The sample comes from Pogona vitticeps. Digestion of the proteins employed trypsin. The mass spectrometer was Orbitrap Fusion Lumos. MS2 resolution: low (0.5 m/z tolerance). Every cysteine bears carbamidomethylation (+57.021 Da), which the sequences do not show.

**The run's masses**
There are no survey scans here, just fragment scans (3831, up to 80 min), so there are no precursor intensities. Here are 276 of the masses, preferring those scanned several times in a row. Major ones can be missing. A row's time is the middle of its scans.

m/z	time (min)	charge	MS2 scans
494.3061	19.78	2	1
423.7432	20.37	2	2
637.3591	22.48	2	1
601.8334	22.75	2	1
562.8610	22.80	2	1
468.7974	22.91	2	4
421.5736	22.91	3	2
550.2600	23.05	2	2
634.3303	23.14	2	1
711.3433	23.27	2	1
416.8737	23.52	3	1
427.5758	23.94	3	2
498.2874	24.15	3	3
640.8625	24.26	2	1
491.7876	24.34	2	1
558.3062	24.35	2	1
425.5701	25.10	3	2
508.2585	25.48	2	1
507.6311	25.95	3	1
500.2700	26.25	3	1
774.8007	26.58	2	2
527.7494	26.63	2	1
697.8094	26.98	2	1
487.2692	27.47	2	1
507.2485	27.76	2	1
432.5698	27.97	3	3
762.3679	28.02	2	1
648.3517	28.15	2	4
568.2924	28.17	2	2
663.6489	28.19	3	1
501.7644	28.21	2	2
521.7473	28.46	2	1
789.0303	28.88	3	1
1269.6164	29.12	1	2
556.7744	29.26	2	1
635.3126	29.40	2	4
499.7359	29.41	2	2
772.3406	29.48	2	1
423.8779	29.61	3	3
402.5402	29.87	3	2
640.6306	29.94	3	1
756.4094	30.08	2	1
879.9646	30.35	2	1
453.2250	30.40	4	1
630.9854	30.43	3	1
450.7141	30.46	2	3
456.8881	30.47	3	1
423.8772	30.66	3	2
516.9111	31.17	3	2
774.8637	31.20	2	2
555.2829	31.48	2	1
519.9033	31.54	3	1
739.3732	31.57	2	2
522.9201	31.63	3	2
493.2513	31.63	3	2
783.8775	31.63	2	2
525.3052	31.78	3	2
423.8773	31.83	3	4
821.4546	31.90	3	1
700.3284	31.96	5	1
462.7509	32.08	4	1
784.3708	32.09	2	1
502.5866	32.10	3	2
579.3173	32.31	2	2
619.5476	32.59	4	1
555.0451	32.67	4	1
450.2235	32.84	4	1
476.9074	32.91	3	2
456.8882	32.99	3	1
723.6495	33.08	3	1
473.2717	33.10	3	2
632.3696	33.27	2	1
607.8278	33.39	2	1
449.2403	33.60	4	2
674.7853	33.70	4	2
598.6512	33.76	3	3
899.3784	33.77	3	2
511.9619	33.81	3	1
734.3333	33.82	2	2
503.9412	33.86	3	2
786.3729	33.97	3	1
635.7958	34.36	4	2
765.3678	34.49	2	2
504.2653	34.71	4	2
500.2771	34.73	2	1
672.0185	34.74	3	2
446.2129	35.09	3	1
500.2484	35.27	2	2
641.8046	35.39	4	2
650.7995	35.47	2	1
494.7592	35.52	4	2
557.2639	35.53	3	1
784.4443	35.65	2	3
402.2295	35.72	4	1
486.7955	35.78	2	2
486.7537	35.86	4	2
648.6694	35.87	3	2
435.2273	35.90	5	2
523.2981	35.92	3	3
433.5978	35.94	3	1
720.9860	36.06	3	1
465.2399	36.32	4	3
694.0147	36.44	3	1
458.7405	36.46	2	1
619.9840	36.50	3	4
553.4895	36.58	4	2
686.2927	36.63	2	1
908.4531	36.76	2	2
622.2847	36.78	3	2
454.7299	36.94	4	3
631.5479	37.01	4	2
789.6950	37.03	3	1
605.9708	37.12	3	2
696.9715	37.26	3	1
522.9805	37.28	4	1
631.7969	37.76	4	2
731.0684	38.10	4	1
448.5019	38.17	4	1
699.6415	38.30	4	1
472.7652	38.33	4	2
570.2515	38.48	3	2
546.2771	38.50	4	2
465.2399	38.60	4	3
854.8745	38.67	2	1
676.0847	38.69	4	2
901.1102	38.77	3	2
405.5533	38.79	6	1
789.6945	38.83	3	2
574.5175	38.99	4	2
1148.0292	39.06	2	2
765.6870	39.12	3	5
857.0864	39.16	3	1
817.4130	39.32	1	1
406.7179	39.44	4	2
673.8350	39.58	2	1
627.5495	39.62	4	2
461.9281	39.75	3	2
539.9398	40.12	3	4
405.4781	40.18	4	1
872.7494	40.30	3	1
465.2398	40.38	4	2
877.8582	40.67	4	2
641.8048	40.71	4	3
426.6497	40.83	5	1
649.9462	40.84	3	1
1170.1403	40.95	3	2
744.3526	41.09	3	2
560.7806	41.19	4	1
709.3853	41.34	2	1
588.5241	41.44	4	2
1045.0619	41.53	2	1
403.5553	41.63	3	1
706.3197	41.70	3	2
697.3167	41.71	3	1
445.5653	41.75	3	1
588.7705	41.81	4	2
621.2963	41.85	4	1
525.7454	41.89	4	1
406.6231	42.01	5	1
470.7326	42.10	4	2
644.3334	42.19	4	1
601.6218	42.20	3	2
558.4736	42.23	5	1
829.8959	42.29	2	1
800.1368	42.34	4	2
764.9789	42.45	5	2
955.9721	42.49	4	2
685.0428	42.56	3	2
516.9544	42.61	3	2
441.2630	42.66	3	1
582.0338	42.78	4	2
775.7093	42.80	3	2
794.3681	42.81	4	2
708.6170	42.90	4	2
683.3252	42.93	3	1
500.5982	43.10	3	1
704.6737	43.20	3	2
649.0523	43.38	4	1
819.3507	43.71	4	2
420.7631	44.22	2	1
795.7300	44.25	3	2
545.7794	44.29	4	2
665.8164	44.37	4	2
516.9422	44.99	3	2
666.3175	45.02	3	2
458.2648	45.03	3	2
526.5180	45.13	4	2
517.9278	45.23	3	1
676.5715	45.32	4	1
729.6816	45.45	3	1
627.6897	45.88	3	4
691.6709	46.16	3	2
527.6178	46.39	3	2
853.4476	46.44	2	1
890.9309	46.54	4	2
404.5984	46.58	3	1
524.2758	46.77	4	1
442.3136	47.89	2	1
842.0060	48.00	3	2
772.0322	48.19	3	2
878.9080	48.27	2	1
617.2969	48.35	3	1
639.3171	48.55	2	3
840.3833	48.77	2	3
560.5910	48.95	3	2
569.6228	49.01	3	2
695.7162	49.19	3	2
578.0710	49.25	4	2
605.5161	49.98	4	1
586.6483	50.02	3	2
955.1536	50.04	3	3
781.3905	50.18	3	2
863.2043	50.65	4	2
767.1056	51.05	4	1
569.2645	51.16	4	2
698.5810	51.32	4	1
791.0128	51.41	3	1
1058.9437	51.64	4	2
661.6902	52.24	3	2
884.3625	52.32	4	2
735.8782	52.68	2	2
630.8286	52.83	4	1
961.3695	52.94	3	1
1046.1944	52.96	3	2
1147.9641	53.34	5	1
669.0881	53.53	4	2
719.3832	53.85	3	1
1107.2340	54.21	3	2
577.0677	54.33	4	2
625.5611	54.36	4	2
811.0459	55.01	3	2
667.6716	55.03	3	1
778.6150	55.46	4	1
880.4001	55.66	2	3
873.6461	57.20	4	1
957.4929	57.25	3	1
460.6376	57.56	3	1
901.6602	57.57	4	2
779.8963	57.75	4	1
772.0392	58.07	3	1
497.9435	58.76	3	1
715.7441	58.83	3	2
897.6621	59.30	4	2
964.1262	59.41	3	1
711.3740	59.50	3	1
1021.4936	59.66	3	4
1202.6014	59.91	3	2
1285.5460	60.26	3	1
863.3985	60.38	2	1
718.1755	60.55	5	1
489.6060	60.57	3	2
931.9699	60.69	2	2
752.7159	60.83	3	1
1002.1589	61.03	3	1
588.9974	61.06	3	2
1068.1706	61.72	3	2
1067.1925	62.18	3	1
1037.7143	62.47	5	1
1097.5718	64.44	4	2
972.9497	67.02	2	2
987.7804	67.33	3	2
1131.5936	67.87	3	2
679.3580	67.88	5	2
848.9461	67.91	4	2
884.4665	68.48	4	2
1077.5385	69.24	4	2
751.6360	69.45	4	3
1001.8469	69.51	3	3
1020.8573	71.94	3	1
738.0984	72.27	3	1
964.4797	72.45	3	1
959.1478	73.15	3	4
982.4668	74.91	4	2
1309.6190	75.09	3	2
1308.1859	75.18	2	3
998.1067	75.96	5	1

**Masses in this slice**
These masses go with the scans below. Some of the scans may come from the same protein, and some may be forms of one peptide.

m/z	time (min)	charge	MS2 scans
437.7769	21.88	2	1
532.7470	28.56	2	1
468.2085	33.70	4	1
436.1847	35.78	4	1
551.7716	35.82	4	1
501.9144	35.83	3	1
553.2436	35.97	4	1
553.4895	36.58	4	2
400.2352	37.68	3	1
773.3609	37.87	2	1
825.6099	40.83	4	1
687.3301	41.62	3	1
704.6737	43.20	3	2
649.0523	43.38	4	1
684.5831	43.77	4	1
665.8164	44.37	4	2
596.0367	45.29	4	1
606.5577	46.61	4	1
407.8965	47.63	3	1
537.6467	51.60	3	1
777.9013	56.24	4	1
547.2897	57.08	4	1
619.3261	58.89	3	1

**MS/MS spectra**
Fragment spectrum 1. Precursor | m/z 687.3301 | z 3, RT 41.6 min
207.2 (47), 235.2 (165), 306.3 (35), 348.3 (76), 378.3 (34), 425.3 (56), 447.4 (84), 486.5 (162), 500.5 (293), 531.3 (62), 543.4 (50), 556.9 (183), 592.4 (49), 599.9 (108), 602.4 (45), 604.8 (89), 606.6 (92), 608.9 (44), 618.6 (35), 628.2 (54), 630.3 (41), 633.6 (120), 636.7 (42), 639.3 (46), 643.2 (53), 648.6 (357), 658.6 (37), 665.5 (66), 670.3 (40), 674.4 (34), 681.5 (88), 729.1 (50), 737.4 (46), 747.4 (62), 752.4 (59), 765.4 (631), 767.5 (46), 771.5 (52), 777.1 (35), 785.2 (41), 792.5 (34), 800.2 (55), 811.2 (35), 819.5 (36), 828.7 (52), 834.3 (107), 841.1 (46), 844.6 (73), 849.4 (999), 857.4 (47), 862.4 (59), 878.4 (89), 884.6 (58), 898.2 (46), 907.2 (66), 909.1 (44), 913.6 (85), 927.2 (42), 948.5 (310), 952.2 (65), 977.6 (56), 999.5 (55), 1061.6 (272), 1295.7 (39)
Peak labels:
ion	m/z
y2	306.3
y5	665.5
y6	752.4
y7	849.4
y7^2+	425.3
y8	948.5
y9	1061.6
y9^2+	531.3
y10^2+	599.9
y11	1295.7
y11^2+	648.6
y16^2+	913.6
b2	235.2
b7	765.4
b8	862.4
b9	999.5
b9^2+	500.5
b11^2+	606.6
b7-H2O	747.4
a2	207.2
a7	737.4
b10^2+ or y14^3+	556.9
y14^2+ or a8	834.3
p-H2O^3+	681.5
Suggested sequence: YAGTKEDPHLVPSTEEMR
P(correct): 99%
Other contenders: none found
Protein: Cytochrome c oxidase subunit 5B, mitochondrial (COX5B, A0ABM5G0W0)

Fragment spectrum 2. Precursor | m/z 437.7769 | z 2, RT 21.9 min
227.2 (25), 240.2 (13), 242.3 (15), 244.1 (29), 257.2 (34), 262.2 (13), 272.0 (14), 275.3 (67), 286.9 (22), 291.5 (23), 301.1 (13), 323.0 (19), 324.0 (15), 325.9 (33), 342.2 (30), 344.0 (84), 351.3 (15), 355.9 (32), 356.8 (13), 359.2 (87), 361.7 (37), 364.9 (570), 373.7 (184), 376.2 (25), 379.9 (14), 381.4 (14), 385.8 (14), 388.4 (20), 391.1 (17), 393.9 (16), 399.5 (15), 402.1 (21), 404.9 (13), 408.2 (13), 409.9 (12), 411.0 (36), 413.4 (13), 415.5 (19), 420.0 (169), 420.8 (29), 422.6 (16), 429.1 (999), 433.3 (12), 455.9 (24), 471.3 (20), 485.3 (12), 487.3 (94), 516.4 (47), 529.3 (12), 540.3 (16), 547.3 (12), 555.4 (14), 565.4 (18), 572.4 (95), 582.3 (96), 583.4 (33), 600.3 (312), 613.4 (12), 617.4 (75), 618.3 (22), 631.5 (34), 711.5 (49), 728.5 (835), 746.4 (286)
Peak labels: -
Suggested sequence: not identified

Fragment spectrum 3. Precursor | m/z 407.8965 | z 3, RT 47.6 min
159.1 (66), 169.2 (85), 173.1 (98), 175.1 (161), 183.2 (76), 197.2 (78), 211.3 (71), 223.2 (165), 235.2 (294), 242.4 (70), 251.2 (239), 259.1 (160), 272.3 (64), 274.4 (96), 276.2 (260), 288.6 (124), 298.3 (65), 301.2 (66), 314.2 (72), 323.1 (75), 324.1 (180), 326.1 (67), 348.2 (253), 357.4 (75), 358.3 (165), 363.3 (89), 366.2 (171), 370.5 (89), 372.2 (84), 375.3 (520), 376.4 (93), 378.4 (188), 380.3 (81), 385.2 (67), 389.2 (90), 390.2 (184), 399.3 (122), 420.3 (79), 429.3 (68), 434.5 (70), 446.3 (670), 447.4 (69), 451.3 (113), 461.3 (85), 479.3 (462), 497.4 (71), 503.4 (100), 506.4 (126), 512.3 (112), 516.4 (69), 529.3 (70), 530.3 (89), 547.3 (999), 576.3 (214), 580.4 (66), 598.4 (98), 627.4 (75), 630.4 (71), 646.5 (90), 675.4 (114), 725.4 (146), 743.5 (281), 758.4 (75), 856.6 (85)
Peak labels:
ion	m/z
y1	175.1
y2	276.2
y3	375.3
y4	446.3
y5	547.3
y5^2+	274.4
y6	646.5
y7	743.5
y7^2+	372.2
y8	856.6
y9^2+	497.4
b3	366.2
b4	479.3
b5	576.3
b5^2+	288.6
b6	675.4
y5-H2O	529.3
y5-NH3	530.3
y7-H2O	725.4
b3-H2O	348.2
b4-H2O	461.3
b7-H2O	758.4
y3 M+1	376.4
y4 M+1	447.4
Suggested sequence: MPHLPVTAVTR
P(correct): 99%
Other contenders: none found
Protein: Smoothelin-like protein 2 (SMTNL2, A0ABM5EMZ4)

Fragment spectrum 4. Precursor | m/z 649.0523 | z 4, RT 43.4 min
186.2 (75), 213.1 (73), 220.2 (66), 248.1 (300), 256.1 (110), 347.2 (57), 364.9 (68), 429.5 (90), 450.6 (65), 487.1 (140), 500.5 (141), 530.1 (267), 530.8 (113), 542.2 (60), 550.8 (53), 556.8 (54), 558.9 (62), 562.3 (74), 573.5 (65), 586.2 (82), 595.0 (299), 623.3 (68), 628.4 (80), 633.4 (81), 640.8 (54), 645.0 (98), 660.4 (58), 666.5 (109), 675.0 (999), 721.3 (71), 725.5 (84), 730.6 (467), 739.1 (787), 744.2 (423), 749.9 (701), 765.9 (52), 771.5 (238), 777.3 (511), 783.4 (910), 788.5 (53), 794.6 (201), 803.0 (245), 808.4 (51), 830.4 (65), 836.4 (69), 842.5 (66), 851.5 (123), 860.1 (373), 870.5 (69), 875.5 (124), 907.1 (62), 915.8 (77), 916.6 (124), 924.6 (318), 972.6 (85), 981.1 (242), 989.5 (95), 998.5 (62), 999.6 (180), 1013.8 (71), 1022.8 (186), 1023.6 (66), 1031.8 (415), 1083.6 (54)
Peak labels:
ion	m/z
y7	972.6
y9^2+	595.0
y10^2+	675.0
y11^2+	739.1
y12^2+	803.0
y13^2+	860.1
y14^2+	924.6
y16^2+	1031.8
y18^3+	749.9
b2	248.1
b3	347.2
b6	633.4
b8	875.5
b9	989.5
b11^2+	623.3
a2	220.2
y6^2+ or b8-H2O^2+	429.5
y7^2+ or y11-H2O^3+	487.1
y15^2+ or b17-H2O^2+	981.1
Suggested sequence: SCVGKTIENQQCESDELRHFR
P(correct): 99%
Other contenders: none found
Protein: Complement component C7 (C7, A0ABM5FU20)

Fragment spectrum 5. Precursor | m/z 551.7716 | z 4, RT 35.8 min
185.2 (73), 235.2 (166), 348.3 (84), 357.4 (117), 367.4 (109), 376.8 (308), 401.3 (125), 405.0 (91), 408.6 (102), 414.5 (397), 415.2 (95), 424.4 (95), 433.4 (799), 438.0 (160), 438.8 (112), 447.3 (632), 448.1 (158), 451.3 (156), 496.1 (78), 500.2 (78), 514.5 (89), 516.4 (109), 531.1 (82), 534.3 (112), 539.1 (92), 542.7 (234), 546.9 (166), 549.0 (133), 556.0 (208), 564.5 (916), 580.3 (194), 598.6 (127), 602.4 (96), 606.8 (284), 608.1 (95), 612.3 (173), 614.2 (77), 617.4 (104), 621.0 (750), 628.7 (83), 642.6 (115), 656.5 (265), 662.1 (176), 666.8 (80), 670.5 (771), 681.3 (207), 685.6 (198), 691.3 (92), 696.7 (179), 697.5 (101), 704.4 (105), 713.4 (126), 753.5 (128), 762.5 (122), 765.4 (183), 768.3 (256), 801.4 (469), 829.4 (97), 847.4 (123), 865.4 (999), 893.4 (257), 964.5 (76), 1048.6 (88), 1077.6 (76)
Peak labels:
ion	m/z
y3	451.3
y4	580.3
y5	681.3
y6	768.3
y7	865.4
y7^2+	433.4
y8	964.5
y9	1077.6
y10^2+	608.1
y11^2+	656.5
b8	893.4
b9^2+	496.1
b10^2+	564.5
b10^3+	376.8
b11^2+	621.0
b11^3+	414.5
b12^2+	670.5
b14^2+	762.5
y7-H2O	847.4
b14-H2O^2+	753.5
b8^2+ or b12^3+	447.3
Suggested sequence: KYAGTKEDPHLVPSTEEM[Oxidation]R
P(correct): 99%
Other contenders: none found
Protein: Cytochrome c oxidase subunit 5B, mitochondrial (COX5B, A0ABM5G0W0)

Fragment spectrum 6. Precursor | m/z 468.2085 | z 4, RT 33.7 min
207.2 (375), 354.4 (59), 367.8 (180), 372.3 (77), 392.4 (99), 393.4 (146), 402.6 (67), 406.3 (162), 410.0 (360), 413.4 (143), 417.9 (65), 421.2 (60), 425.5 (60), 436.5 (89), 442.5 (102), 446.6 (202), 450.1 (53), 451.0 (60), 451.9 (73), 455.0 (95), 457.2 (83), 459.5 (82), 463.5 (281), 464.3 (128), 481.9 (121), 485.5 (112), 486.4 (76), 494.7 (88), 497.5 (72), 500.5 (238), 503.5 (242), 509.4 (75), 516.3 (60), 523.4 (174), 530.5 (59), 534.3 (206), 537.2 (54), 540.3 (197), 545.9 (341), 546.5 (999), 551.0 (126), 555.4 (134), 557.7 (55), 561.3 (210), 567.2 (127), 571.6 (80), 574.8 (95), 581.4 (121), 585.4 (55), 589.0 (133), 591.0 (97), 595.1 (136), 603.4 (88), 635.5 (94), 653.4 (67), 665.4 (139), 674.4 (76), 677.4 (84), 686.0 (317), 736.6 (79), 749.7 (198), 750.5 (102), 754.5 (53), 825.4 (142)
Peak labels:
ion	m/z
y4	534.3
y5	665.4
y6	825.4
y6^2+	413.4
y7^2+	481.9
y8^2+	555.4
y9^2+	635.5
y10^2+	686.0
y12^3+	545.9
b7^2+	455.0
b9^2+	603.4
y4-H2O	516.3
a2	207.2
b8^2+ or b12^3+	523.4
Suggested sequence: SFHKTCFHCMACRK
P(correct): 99%
Other contenders: none found
Protein: Cysteine and glycine-rich protein 3 (CSRP3, A0A6J0SQ70)

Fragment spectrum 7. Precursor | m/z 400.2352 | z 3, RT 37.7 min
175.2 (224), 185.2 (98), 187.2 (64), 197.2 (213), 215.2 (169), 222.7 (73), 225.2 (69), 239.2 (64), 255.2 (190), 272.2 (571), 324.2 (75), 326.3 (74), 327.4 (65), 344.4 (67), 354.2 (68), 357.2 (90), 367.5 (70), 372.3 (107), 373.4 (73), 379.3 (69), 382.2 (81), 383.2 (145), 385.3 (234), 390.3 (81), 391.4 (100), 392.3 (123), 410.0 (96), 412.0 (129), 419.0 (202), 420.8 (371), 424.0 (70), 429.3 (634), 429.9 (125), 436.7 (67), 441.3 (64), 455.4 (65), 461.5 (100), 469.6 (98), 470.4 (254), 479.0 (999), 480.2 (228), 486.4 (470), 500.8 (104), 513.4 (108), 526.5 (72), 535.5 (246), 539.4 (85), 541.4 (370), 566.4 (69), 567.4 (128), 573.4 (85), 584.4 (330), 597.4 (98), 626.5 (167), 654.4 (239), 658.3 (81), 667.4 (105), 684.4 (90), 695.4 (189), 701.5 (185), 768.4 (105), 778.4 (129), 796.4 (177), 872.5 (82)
Peak labels:
ion	m/z
y1	175.2
y2	272.2
y3	385.3
y4	486.4
y6	701.5
y7^2+	429.3
y8^2+	479.0
y9^2+	535.5
y2-NH3	255.2
y5-NH3	597.4
y6-NH3	684.4
y9-H2O^2+	526.5
b2-H2O	225.2
b3-H2O	324.2
b5-H2O	567.4
b6-H2O	695.4
b7-H2O	796.4
b8-H2O^2+	455.4
a2	215.2
Suggested sequence: ELVRSQTLPR
P(correct): 99%
Other contenders: none found
Protein: Smoothelin-like protein 2 (SMTNL2, A0ABM5EMZ4)

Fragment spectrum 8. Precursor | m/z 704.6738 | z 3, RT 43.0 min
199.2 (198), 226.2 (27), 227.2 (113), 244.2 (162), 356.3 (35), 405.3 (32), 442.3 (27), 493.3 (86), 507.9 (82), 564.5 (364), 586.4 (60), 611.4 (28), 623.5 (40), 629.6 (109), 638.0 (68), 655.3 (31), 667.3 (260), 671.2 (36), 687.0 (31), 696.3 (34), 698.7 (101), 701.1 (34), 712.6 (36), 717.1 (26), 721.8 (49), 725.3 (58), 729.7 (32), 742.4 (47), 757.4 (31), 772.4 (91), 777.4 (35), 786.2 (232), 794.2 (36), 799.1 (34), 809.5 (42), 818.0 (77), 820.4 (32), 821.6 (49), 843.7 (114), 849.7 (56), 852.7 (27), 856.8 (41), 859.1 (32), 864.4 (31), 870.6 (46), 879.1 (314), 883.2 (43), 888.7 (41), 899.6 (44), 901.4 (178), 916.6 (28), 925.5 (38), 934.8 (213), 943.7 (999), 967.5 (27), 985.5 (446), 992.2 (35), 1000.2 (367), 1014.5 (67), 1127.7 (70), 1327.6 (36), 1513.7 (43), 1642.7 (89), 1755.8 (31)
Peak labels:
ion	m/z
y2	244.2
y6	725.3
y8	985.5
y8^2+	493.3
y12^2+	721.8
y13^2+	786.2
y14^2+	843.7
y15^2+	879.1
y16^2+	943.7
y16^3+	629.6
y17^2+	1000.2
y17^3+	667.3
b2	227.2
b3	356.3
b8^2+	442.3
b10	1127.7
b10^2+	564.5
b14^2+	818.0
b15^2+	899.6
y2-H2O	226.2
y8-H2O	967.5
a2	199.2
p-H2O^3+	698.7
Suggested sequence: ILEADKRGEDPYSCYAPK
P(correct): 99%
Other contenders: none found
Protein: Cytochrome c oxidase subunit 5B, mitochondrial (COX5B, A0ABM5G0W0)

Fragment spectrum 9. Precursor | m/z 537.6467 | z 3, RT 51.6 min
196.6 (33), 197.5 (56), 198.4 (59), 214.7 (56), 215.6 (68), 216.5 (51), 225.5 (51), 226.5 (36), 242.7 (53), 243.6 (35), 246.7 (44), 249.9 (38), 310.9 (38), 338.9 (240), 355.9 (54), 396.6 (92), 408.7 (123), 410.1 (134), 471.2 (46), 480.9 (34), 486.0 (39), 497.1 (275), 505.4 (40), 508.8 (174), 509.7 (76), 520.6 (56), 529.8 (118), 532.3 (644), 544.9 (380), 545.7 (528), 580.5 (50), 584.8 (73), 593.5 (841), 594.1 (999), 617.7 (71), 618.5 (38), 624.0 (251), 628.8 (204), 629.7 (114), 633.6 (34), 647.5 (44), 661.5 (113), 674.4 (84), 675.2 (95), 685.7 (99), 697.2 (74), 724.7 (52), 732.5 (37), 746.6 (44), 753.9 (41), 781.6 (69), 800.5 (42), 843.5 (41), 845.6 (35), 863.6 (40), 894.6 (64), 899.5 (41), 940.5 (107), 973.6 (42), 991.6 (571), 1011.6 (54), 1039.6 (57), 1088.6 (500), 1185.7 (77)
Peak labels:
ion	m/z
y6	781.6
y7	894.6
y8	991.6
y9	1088.6
y9^2+	544.9
y10	1185.7
y10^2+	593.5
y11^2+	628.8
y12^2+	685.7
b5-H2O	505.4
b12-H2O^2+	674.4
b12-NH3^2+	675.2
Suggested sequence: QLLAPPPLYRSEVK
P(correct): 99%
Other contenders: none found
Protein: Heat shock protein beta-7-like (LOC110089830, A0A6J0V9B7)

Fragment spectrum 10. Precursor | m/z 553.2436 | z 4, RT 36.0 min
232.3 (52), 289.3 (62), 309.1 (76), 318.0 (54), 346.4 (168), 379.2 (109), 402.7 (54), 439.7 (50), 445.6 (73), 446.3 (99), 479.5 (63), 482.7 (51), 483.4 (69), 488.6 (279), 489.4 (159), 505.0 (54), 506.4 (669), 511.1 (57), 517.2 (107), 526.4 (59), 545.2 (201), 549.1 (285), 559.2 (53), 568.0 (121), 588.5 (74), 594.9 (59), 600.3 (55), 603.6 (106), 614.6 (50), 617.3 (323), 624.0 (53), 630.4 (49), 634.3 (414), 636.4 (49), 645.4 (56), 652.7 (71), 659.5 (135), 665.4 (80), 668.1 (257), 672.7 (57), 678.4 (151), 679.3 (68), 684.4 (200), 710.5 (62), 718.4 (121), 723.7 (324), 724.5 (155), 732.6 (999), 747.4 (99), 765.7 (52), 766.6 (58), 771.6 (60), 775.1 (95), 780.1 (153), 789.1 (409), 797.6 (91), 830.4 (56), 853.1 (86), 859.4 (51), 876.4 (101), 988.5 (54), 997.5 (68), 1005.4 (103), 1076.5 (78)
Peak labels:
ion	m/z
y2	232.3
y3	346.4
y4	506.4
y6	747.4
y7	876.4
y8	1005.4
y9	1076.5
y18^3+	684.4
b3	289.3
b9	997.5
b10^2+	568.0
b10^3+	379.2
b11^2+	603.6
b12^2+	668.1
b13^2+	732.6
b7-NH3	718.4
b13-H2O^2+	723.7
b6-NH3 or y5-NH3	617.3
y5 or b6	634.3
b14-H2O^2+ or y13-H2O^2+	780.1
y13^2+ or b14^2+	789.1
b15^2+ or y14^2+	853.1
p-H2O^4+	549.1
Suggested sequence: CGACGKTVYHAEEIQCNGR
P(correct): 99%
Other contenders: none found
Protein: Cysteine and glycine-rich protein 3 (CSRP3, A0A6J0SQ70)

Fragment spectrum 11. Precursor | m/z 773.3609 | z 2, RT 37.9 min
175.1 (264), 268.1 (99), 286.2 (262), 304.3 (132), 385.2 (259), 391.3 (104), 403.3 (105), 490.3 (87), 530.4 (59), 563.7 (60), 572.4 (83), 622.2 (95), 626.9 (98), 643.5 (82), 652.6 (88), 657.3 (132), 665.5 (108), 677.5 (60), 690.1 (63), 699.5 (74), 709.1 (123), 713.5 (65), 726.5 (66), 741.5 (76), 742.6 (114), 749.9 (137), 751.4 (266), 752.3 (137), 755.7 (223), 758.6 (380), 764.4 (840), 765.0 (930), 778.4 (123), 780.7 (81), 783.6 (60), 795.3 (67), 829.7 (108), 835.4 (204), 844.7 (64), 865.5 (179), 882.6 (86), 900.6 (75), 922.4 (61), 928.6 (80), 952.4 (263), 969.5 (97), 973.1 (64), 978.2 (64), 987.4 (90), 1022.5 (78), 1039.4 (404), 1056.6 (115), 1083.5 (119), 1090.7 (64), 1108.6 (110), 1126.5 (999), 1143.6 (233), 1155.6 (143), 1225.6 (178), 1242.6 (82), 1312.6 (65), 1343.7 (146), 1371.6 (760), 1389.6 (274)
Peak labels:
ion	m/z
y1	175.1
y3	391.3
y6	795.3
y7	882.6
y8	969.5
y9	1056.6
y10	1143.6
y10^2+	572.4
y12^2+	665.5
y13^2+	709.1
b4	403.3
b5	490.3
b8	751.4
b11	1155.6
b13	1371.6
y4-NH3	530.4
y6-NH3	778.4
y7-NH3	865.5
y10-NH3	1126.5
y12-NH3	1312.6
b4-H2O	385.2
a13	1343.7
b3-H2O or y2-H2O	286.2
y2 or b3	304.3
b12-NH3 or y11-NH3	1225.6
y11 or b12	1242.6
p-H2O^2+	764.4
b8 M+1	752.3
Suggested sequence: [Acetyl]-SSSVSSSSTFRSER
P(correct): 99%
Other contenders: none found
Protein: Heat shock protein beta-7-like (LOC110089830, A0A6J0V9B7)

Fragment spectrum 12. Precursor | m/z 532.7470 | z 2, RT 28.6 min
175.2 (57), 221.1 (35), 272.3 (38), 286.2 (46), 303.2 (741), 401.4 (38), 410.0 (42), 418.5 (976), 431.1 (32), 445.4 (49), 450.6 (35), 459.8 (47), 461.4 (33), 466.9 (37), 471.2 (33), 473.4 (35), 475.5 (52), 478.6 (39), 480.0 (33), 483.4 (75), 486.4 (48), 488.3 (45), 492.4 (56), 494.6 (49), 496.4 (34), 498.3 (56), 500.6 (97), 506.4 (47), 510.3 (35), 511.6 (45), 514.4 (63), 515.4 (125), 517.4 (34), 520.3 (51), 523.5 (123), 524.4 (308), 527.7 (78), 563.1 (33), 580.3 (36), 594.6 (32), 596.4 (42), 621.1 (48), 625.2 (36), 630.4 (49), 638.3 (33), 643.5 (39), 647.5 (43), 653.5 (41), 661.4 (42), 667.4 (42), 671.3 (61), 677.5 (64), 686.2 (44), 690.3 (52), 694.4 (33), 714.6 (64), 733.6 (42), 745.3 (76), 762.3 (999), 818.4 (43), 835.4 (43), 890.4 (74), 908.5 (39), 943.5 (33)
Peak labels:
ion	m/z
y1	175.2
y2	303.2
y6	835.4
y6^2+	418.5
b5	647.5
b6	762.3
b7	890.4
b4-H2O	515.4
b5-NH3	630.4
b6-NH3	745.3
p-H2O^2+	523.5
Suggested sequence: NDFRNDQR
P(correct): 75%
Other contenders: something unlisted [25%]
Protein: TATA-binding protein-associated factor 2N (LOC110085131, A0ABM5EMH5), if the peptide is right

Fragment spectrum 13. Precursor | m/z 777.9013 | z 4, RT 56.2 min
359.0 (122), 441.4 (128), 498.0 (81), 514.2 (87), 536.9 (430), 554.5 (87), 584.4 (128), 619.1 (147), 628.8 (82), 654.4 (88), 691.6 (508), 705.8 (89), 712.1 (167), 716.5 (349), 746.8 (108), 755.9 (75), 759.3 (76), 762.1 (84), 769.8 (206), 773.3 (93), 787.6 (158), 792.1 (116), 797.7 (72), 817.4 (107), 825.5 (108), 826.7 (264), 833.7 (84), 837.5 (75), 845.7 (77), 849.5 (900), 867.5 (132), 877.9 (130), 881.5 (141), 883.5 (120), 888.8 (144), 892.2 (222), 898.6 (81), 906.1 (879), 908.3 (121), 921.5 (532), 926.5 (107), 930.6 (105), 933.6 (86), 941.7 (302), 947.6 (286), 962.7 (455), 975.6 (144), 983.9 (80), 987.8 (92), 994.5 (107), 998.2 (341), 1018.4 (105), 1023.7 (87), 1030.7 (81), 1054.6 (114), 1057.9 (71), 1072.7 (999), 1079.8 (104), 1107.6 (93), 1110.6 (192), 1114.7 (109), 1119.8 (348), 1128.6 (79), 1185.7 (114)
Peak labels:
ion	m/z
y7	833.7
y9	975.6
y10	1072.7
y10^2+	536.9
y11	1185.7
y19^2+	1057.9
y20^2+	1114.7
b5	584.4
b7	881.5
b8	994.5
b8^2+	498.0
b9	1107.6
b9^2+	554.5
b11^2+	654.4
b13^2+	792.1
b14^2+	849.5
b15^2+	906.1
b16^2+	962.7
y10-H2O	1054.6
b7^2+ or a4	441.4
b12^2+ or b18^3+	712.1
Suggested sequence: AQRLDCHILEADCDILIPAASEKQLTK
P(correct): 99%
Other contenders: none found
Protein: Glutamate dehydrogenase 1, mitochondrial (GLUD1, A0A6J0ULL7)

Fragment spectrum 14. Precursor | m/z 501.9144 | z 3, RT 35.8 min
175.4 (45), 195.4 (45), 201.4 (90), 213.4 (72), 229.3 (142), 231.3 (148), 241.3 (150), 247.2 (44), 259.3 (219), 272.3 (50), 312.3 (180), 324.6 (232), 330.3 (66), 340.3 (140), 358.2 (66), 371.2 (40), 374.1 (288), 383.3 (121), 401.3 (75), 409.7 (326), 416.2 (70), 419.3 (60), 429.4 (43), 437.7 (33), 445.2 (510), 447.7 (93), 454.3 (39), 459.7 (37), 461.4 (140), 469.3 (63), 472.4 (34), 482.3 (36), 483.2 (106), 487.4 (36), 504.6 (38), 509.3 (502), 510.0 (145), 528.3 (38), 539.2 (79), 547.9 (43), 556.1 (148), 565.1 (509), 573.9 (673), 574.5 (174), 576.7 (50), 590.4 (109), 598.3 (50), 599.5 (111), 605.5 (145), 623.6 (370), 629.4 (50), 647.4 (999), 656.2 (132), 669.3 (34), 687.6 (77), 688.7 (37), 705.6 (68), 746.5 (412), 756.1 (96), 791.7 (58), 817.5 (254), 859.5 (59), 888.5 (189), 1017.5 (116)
Peak labels:
ion	m/z
y4	461.4
y4^2+	231.3
y5	590.4
y6	647.4
y7	746.5
y8	817.5
y8^2+	409.7
y9	888.5
y9^2+	445.2
y10	1017.5
y10^2+	509.3
y11^2+	573.9
y11^3+	383.3
y12^2+	623.6
b2	259.3
b3	358.2
b8^2+	429.4
y6-H2O	629.4
b4-H2O	469.3
b5-H2O	598.3
b6-H2O	669.3
b3-H2O or y10^3+	340.3
y7^2+ or y3	374.1
Suggested sequence: EEVEEAAVGESAKR
P(correct): 99%
Other contenders: none found
Protein: Sarcalumenin isoform X1 (SRL, A0ABM5F115)

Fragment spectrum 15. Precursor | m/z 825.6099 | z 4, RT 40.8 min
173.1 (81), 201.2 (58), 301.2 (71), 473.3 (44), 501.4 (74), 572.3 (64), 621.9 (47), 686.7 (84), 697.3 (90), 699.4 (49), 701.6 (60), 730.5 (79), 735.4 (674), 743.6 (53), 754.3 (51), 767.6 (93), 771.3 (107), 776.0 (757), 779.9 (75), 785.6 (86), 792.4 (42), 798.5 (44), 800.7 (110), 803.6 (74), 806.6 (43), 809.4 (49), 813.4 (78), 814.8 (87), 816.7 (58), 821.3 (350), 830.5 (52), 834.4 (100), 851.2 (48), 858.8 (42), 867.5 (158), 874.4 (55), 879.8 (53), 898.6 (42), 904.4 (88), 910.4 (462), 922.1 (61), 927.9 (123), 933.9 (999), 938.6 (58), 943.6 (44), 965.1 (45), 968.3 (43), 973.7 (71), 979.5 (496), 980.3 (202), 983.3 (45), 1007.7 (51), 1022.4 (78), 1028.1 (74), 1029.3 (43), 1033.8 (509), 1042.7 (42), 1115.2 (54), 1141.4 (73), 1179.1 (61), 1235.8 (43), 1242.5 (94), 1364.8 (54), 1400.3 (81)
Peak labels:
ion	m/z
y5	697.3
y6	834.4
y8	1141.4
y9	1242.5
y9^2+	621.9
y11^2+	754.3
y17^2+	1115.2
y18^2+	1179.1
y19^2+	1235.8
y20^3+	867.5
y21^2+	1364.8
y21^3+	910.4
y22^2+	1400.3
y22^3+	933.9
y23^3+	979.5
y24^3+	1033.8
b2	201.2
b4	501.4
b5	572.3
b7	830.5
b8	943.6
b13^2+	779.9
b17^3+	686.7
y22-H2O^3+	927.9
a2	173.1
a4	473.3
b13-NH3^2+ or b13-H2O^2+	771.3
b14-H2O^2+ or b14-NH3^2+	814.8
p-H2O^4+	821.3
Suggested sequence: TVYHAEEIQCNGRSFHKTCFHCMACR
P(correct): 99%
Other contenders: none found
Protein: Cysteine and glycine-rich protein 3 (CSRP3, A0A6J0SQ70)

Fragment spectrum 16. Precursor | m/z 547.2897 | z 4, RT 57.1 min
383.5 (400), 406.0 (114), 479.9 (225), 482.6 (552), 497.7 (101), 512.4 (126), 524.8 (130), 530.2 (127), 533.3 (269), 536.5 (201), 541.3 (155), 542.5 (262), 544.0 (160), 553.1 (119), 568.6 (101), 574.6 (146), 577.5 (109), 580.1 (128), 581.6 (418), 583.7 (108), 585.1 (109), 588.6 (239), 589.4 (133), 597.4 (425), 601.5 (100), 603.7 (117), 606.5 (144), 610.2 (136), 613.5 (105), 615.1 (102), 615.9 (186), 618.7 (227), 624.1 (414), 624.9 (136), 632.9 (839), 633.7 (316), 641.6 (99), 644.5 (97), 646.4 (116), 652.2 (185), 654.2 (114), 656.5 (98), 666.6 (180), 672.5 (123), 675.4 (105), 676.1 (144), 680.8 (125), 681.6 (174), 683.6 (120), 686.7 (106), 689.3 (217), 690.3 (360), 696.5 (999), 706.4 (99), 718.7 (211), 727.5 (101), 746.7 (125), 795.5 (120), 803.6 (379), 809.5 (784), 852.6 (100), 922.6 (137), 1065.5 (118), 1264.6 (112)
Peak labels:
ion	m/z
y3	383.5
y4	482.6
y5	581.6
y6	696.5
y7	809.5
y8	922.6
y12^2+	683.6
b10	1065.5
b10^2+	533.3
b11^2+	597.4
b12	1264.6
b12^2+	632.9
b15^2+	803.6
b11-H2O^2+	588.6
b12-H2O^2+	624.1
Suggested sequence: KAMKGFGTDEQAIIDVVAHR
P(correct): 99%
Other contenders: none found
Protein: Annexin (ANXA7, A0A6J0TH16)

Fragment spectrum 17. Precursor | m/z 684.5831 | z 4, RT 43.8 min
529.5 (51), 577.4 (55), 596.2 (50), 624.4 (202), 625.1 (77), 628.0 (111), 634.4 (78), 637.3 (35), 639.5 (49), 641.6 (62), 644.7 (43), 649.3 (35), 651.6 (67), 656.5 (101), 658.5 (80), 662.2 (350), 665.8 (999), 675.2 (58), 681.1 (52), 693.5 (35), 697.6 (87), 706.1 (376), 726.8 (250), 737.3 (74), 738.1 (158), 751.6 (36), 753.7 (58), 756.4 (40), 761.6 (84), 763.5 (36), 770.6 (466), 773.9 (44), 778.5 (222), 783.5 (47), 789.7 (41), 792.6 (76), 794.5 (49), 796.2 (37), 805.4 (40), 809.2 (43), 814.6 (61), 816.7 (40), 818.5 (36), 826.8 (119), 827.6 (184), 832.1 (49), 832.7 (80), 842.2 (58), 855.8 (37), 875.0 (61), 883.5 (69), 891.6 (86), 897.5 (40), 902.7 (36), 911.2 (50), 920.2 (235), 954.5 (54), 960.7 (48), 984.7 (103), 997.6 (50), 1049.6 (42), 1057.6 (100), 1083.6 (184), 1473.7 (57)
Peak labels:
ion	m/z
y11^2+	624.4
y12^2+	706.1
y13^2+	770.6
y14^2+	826.8
y15^2+	891.6
y16^2+	920.2
y17^2+	984.7
b7	639.5
b9	897.5
b10	954.5
b11	1083.6
y13-H2O^2+	761.6
Suggested sequence: LKPSAAAEEGEIEYGAEEGESRREK
P(correct): 99%
Other contenders: none found
Protein: Heterogeneous nuclear ribonucleoprotein L-like (HNRNPLL, A0ABM5FG83)

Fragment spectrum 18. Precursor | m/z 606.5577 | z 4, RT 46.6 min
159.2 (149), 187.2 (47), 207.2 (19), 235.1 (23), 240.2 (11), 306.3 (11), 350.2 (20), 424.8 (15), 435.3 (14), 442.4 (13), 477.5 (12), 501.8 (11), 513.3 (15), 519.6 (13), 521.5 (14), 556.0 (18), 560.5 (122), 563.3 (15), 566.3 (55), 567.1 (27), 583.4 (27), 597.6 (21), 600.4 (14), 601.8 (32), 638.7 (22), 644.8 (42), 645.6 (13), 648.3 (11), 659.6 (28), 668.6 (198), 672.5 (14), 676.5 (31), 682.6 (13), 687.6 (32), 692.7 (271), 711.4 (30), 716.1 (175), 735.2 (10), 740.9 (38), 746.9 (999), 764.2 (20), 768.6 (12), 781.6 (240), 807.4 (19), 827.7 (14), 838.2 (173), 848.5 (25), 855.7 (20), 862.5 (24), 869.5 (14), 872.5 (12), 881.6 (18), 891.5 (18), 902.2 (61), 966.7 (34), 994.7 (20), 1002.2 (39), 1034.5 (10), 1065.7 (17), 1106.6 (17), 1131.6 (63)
Peak labels:
ion	m/z
y4	583.4
y5	711.4
y6	848.5
y8	1131.6
y11^2+	687.6
y12^2+	716.1
y13^2+	781.6
y14^2+	838.2
y15^2+	902.2
y16^2+	966.7
y16^3+	644.8
y17^2+	1002.2
y17^3+	668.6
b2	187.2
b3	350.2
b8	862.5
immonium W	159.2
Suggested sequence: SVYAAEKIMGGGKPWHKTCFR
P(correct): 99%
Other contenders: none found
Protein: Cysteine and glycine-rich protein 3 (CSRP3, A0A6J0SQ70)

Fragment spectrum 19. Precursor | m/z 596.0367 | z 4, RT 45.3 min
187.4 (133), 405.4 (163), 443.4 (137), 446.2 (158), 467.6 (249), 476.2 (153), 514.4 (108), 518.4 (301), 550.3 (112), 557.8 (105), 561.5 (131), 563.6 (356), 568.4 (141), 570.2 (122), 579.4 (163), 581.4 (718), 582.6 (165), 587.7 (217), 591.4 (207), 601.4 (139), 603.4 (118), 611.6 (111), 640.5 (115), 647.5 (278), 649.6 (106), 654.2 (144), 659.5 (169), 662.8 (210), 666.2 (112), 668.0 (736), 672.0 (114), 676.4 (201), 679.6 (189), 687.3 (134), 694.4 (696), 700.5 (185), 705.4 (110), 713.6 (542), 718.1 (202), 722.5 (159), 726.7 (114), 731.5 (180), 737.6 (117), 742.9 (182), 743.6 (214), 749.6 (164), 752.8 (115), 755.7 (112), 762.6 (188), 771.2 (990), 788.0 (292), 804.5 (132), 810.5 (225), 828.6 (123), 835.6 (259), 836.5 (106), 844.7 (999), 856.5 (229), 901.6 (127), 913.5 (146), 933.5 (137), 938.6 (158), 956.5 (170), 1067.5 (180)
Peak labels:
ion	m/z
y3	405.4
y4	518.4
y5	647.5
y6	810.5
y7	938.6
y8	1067.5
y11^2+	713.6
y12^2+	771.2
y13^2+	844.7
y13^3+	563.6
b5	581.4
b6	694.4
b8	956.5
b12^2+	722.5
b6-H2O	676.4
b5 M+1	582.6
Suggested sequence: HQEGEIFDTEKEKYEITER
P(correct): 99%
Other contenders: none found
Protein: 60S ribosomal protein L6 (RPL6, A0A6J0UA83)

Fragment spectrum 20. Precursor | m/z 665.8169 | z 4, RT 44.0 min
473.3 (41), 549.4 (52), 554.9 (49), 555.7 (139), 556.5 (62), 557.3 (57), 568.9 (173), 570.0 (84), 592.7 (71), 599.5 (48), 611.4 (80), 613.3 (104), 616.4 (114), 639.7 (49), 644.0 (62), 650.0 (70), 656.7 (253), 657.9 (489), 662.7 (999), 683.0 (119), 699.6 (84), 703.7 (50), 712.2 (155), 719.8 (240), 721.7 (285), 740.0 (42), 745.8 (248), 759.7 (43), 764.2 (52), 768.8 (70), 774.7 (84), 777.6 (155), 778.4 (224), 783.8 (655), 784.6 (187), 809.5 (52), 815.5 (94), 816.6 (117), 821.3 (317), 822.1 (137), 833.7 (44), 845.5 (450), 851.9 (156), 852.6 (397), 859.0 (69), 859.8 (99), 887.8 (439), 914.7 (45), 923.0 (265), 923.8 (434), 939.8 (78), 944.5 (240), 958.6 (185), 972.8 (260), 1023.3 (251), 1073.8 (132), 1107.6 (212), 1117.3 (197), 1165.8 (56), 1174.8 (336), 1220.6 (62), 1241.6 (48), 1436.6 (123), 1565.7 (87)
Peak labels:
ion	m/z
y7	944.5
y8	1107.6
y9	1220.6
y11	1436.6
y12	1565.7
y13^2+	851.9
y15^2+	923.0
y16^2+	972.8
y17^2+	1023.3
y18^2+	1073.8
y19^2+	1117.3
y20^2+	1174.8
y21^3+	821.3
b6	616.4
b8	816.6
b10	958.6
b12^2+	613.3
b15^2+	777.6
b16^2+	859.0
y12-H2O^2+	774.7
y20-H2O^2+	1165.8
b6-NH3	599.5
b7-H2O	699.6
b14-H2O^2+	712.2
b15-H2O^2+	768.8
b13^2+ or y5	656.7
y12^2+ or y20^3+	783.8
y14^2+ or b9	887.8
Suggested sequence: KALDSTTVAAHESEIYCKTCYGR
P(correct): 99%
Other contenders: none found
Protein: Cysteine and glycine-rich protein 3 (CSRP3, A0A6J0SQ70)

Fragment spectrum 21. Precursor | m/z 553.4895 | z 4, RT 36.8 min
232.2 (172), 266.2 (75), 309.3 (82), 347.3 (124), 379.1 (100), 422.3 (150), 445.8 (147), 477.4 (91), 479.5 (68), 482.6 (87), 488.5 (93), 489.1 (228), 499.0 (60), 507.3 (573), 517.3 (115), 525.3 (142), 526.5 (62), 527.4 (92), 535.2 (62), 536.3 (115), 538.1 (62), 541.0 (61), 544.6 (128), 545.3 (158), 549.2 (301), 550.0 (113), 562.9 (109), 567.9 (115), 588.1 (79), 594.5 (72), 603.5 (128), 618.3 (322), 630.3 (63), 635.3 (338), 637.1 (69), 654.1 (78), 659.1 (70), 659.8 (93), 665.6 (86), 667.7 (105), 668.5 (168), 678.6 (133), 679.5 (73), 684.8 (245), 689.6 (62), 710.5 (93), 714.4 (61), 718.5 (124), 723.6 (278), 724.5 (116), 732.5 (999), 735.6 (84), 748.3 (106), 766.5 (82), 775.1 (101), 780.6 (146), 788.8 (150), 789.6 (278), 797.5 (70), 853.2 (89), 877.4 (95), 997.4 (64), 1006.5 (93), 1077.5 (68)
Against scan 10, the neutral mass is about 0.98 Da heavier. The peaks in common include that scan's b10^2+, b10^3+, b11^2+, b12^2+, b13^2+ and y2.
Peak labels:
ion	m/z
y2	232.2
y3	347.3
y4	507.3
y5	635.3
y6	748.3
y7	877.4
y8	1006.5
y9	1077.5
y11^2+	689.6
y13^2+	789.6
y17^3+	665.6
b10^2+	567.9
b10^3+	379.1
b11^2+	603.5
b12^2+	667.7
b12^3+	445.8
b13^2+	732.5
b15^2+	853.2
y5-NH3	618.3
b11-H2O^2+	594.5
p-H2O^4+	549.2
Suggested sequence: CGACGKTVYHAEEIQCN[Deamidated]GR
P(correct): 98%
Other contenders: none found
Protein: Cysteine and glycine-rich protein 3 (CSRP3, A0A6J0SQ70)

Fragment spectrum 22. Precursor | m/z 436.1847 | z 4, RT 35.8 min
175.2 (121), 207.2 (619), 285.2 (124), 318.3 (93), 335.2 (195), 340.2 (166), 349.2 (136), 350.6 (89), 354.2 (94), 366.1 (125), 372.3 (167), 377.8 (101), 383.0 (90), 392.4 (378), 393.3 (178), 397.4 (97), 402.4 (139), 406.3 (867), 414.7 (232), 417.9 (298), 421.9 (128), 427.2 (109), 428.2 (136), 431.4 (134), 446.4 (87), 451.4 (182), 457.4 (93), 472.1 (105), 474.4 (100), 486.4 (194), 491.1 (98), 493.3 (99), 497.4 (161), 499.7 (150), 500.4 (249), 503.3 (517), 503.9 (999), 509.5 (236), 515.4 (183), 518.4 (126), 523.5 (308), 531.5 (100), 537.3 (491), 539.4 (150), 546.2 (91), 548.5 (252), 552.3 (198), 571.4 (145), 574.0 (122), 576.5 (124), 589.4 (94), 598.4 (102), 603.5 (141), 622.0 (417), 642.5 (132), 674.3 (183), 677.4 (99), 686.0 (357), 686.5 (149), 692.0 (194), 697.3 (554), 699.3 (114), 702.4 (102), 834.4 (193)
Against scan 6, this peptide measures about 128.10 Da lighter. Recurring here: scan 6's b9^2+. Moved by the same mass, divided by the ion's charge: that scan's y4 to 406.3 (y3 here), y5 to 537.3 (y4 here), y6 to 697.3 (y5 here), y7^2+ to 417.9 (y6^2+ here), y9^2+ to 571.4 (y8^2+ here).
Peak labels:
ion	m/z
y1	175.2
y2	335.2
y3	406.3
y4	537.3
y5	697.3
y6	834.4
y6^2+	417.9
y8^2+	571.4
y9^2+	622.0
y10^2+	686.0
y11^3+	503.3
b4	500.4
b8^2+	523.5
b9^2+	603.5
b3-H2O	354.2
a2	207.2
y5^2+ or b8^3+	349.2
b3 or b6-H2O^2+	372.3
Suggested sequence: SFHKTCFHCMACR
P(correct): 99%
Other contenders: none found
Protein: Cysteine and glycine-rich protein 3 (CSRP3, A0A6J0SQ70)

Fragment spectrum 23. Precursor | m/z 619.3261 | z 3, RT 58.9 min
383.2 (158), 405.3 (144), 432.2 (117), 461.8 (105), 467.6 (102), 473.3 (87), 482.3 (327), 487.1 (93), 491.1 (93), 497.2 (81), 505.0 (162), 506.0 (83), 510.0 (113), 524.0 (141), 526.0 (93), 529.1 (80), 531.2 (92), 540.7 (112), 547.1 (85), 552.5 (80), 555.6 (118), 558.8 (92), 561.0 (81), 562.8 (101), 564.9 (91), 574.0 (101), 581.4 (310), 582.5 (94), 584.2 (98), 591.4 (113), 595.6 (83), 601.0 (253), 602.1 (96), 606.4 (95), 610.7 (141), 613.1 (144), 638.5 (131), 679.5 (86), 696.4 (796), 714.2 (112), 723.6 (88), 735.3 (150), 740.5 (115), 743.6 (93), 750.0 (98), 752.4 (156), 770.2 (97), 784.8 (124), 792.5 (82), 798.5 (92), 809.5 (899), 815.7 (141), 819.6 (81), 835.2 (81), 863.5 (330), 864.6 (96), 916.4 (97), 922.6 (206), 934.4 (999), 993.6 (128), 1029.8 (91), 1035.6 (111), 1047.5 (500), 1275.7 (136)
Relative to scan 16, this peptide measures about 330.17 Da lighter. Shared peaks include scan 16's y3, y4, y5, y6, y7 and y8. Shifted by that mass, divided by the ion's charge: that scan's b10 to 735.3 (b7 here), b11^2+ to 432.2 (b8^2+ here), b12 to 934.4 (b9 here), b15^2+ to 638.5 (b12^2+ here).
Peak labels:
ion	m/z
y3	383.2
y4	482.3
y5	581.4
y6	696.4
y7	809.5
y7^2+	405.3
y8	922.6
y8^2+	461.8
y9	993.6
b6	606.4
b7	735.3
b8	863.5
b8^2+	432.2
b9	934.4
b10	1047.5
b12	1275.7
b12^2+	638.5
y7-NH3	792.5
b5-H2O	473.3
b9-H2O	916.4
y5 M+1	582.5
Suggested sequence: KGFGTDEQAIIDVVAHR
P(correct): 99%
Other contenders: none found
Protein: Annexin (ANXA7, A0A6J0TH16)

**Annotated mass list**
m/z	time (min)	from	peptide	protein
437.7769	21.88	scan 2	unlabelled	-
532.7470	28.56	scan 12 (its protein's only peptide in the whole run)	NDFRNDQR (uncertain)	TATA-binding protein-associated factor 2N (A0ABM5EMH5), if the peptide is right (rests on one peptide)
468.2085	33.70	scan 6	SFHKTCFHCMACRK	CSRP3
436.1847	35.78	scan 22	SFHKTCFHCMACR	CSRP3
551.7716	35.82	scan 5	KYAGTKEDPHLVPSTEEM[Oxidation]R	COX5B
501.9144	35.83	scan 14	EEVEEAAVGESAKR	SRL
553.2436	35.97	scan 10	CGACGKTVYHAEEIQCNGR	CSRP3
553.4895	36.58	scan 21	CGACGKTVYHAEEIQCN[Deamidated]GR	CSRP3
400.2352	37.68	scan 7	ELVRSQTLPR	SMTNL2
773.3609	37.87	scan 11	[Acetyl]-SSSVSSSSTFRSER	Heat shock protein beta-7-like (A0A6J0V9B7)
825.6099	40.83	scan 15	TVYHAEEIQCNGRSFHKTCFHCMACR	CSRP3
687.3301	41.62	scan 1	YAGTKEDPHLVPSTEEMR	COX5B
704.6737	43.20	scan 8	ILEADKRGEDPYSCYAPK	COX5B
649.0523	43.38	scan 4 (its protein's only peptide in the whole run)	SCVGKTIENQQCESDELRHFR	Complement component C7 (A0ABM5FU20) (rests on one peptide)
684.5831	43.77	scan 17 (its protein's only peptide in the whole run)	LKPSAAAEEGEIEYGAEEGESRREK	HNRNPLL (rests on one peptide)
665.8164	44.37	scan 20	KALDSTTVAAHESEIYCKTCYGR	CSRP3
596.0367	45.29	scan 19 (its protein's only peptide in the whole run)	HQEGEIFDTEKEKYEITER	RPL6 (rests on one peptide)
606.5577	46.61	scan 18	SVYAAEKIMGGGKPWHKTCFR	CSRP3
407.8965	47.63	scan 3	MPHLPVTAVTR	SMTNL2
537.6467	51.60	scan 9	QLLAPPPLYRSEVK	Heat shock protein beta-7-like (A0A6J0V9B7)
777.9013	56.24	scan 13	AQRLDCHILEADCDILIPAASEKQLTK	GLUD1
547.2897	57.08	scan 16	KAMKGFGTDEQAIIDVVAHR	ANXA7
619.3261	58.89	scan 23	KGFGTDEQAIIDVVAHR	ANXA7

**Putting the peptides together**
- Scans 1, 5 and 8: 3 peptides of Cytochrome c oxidase subunit 5B, mitochondrial (COX5B, A0ABM5G0W0). These scans cover residues 51-87 of its 129 residues.
- Scans 3 and 7: 2 peptides of Smoothelin-like protein 2 (SMTNL2, A0ABM5EMZ4). These scans cover residues 204-214 and 319-328 of its 479 residues.
- Scans 6, 10, 15, 18, 20, 21 and 22: 6 peptides of Cysteine and glycine-rich protein 3 (CSRP3, A0A6J0SQ70). These scans cover residues 10-64 and 127-147 of its 194 residues.
- Scans 9 and 11: 2 peptides of Heat shock protein beta-7-like (LOC110089830, A0A6J0V9B7). These scans cover residues 2-15 and 145-158 of its 159 residues.
- Scans 16 and 23: 2 peptides of Annexin (ANXA7, A0A6J0TH16). These scans cover residues 168-187 of its 460 residues.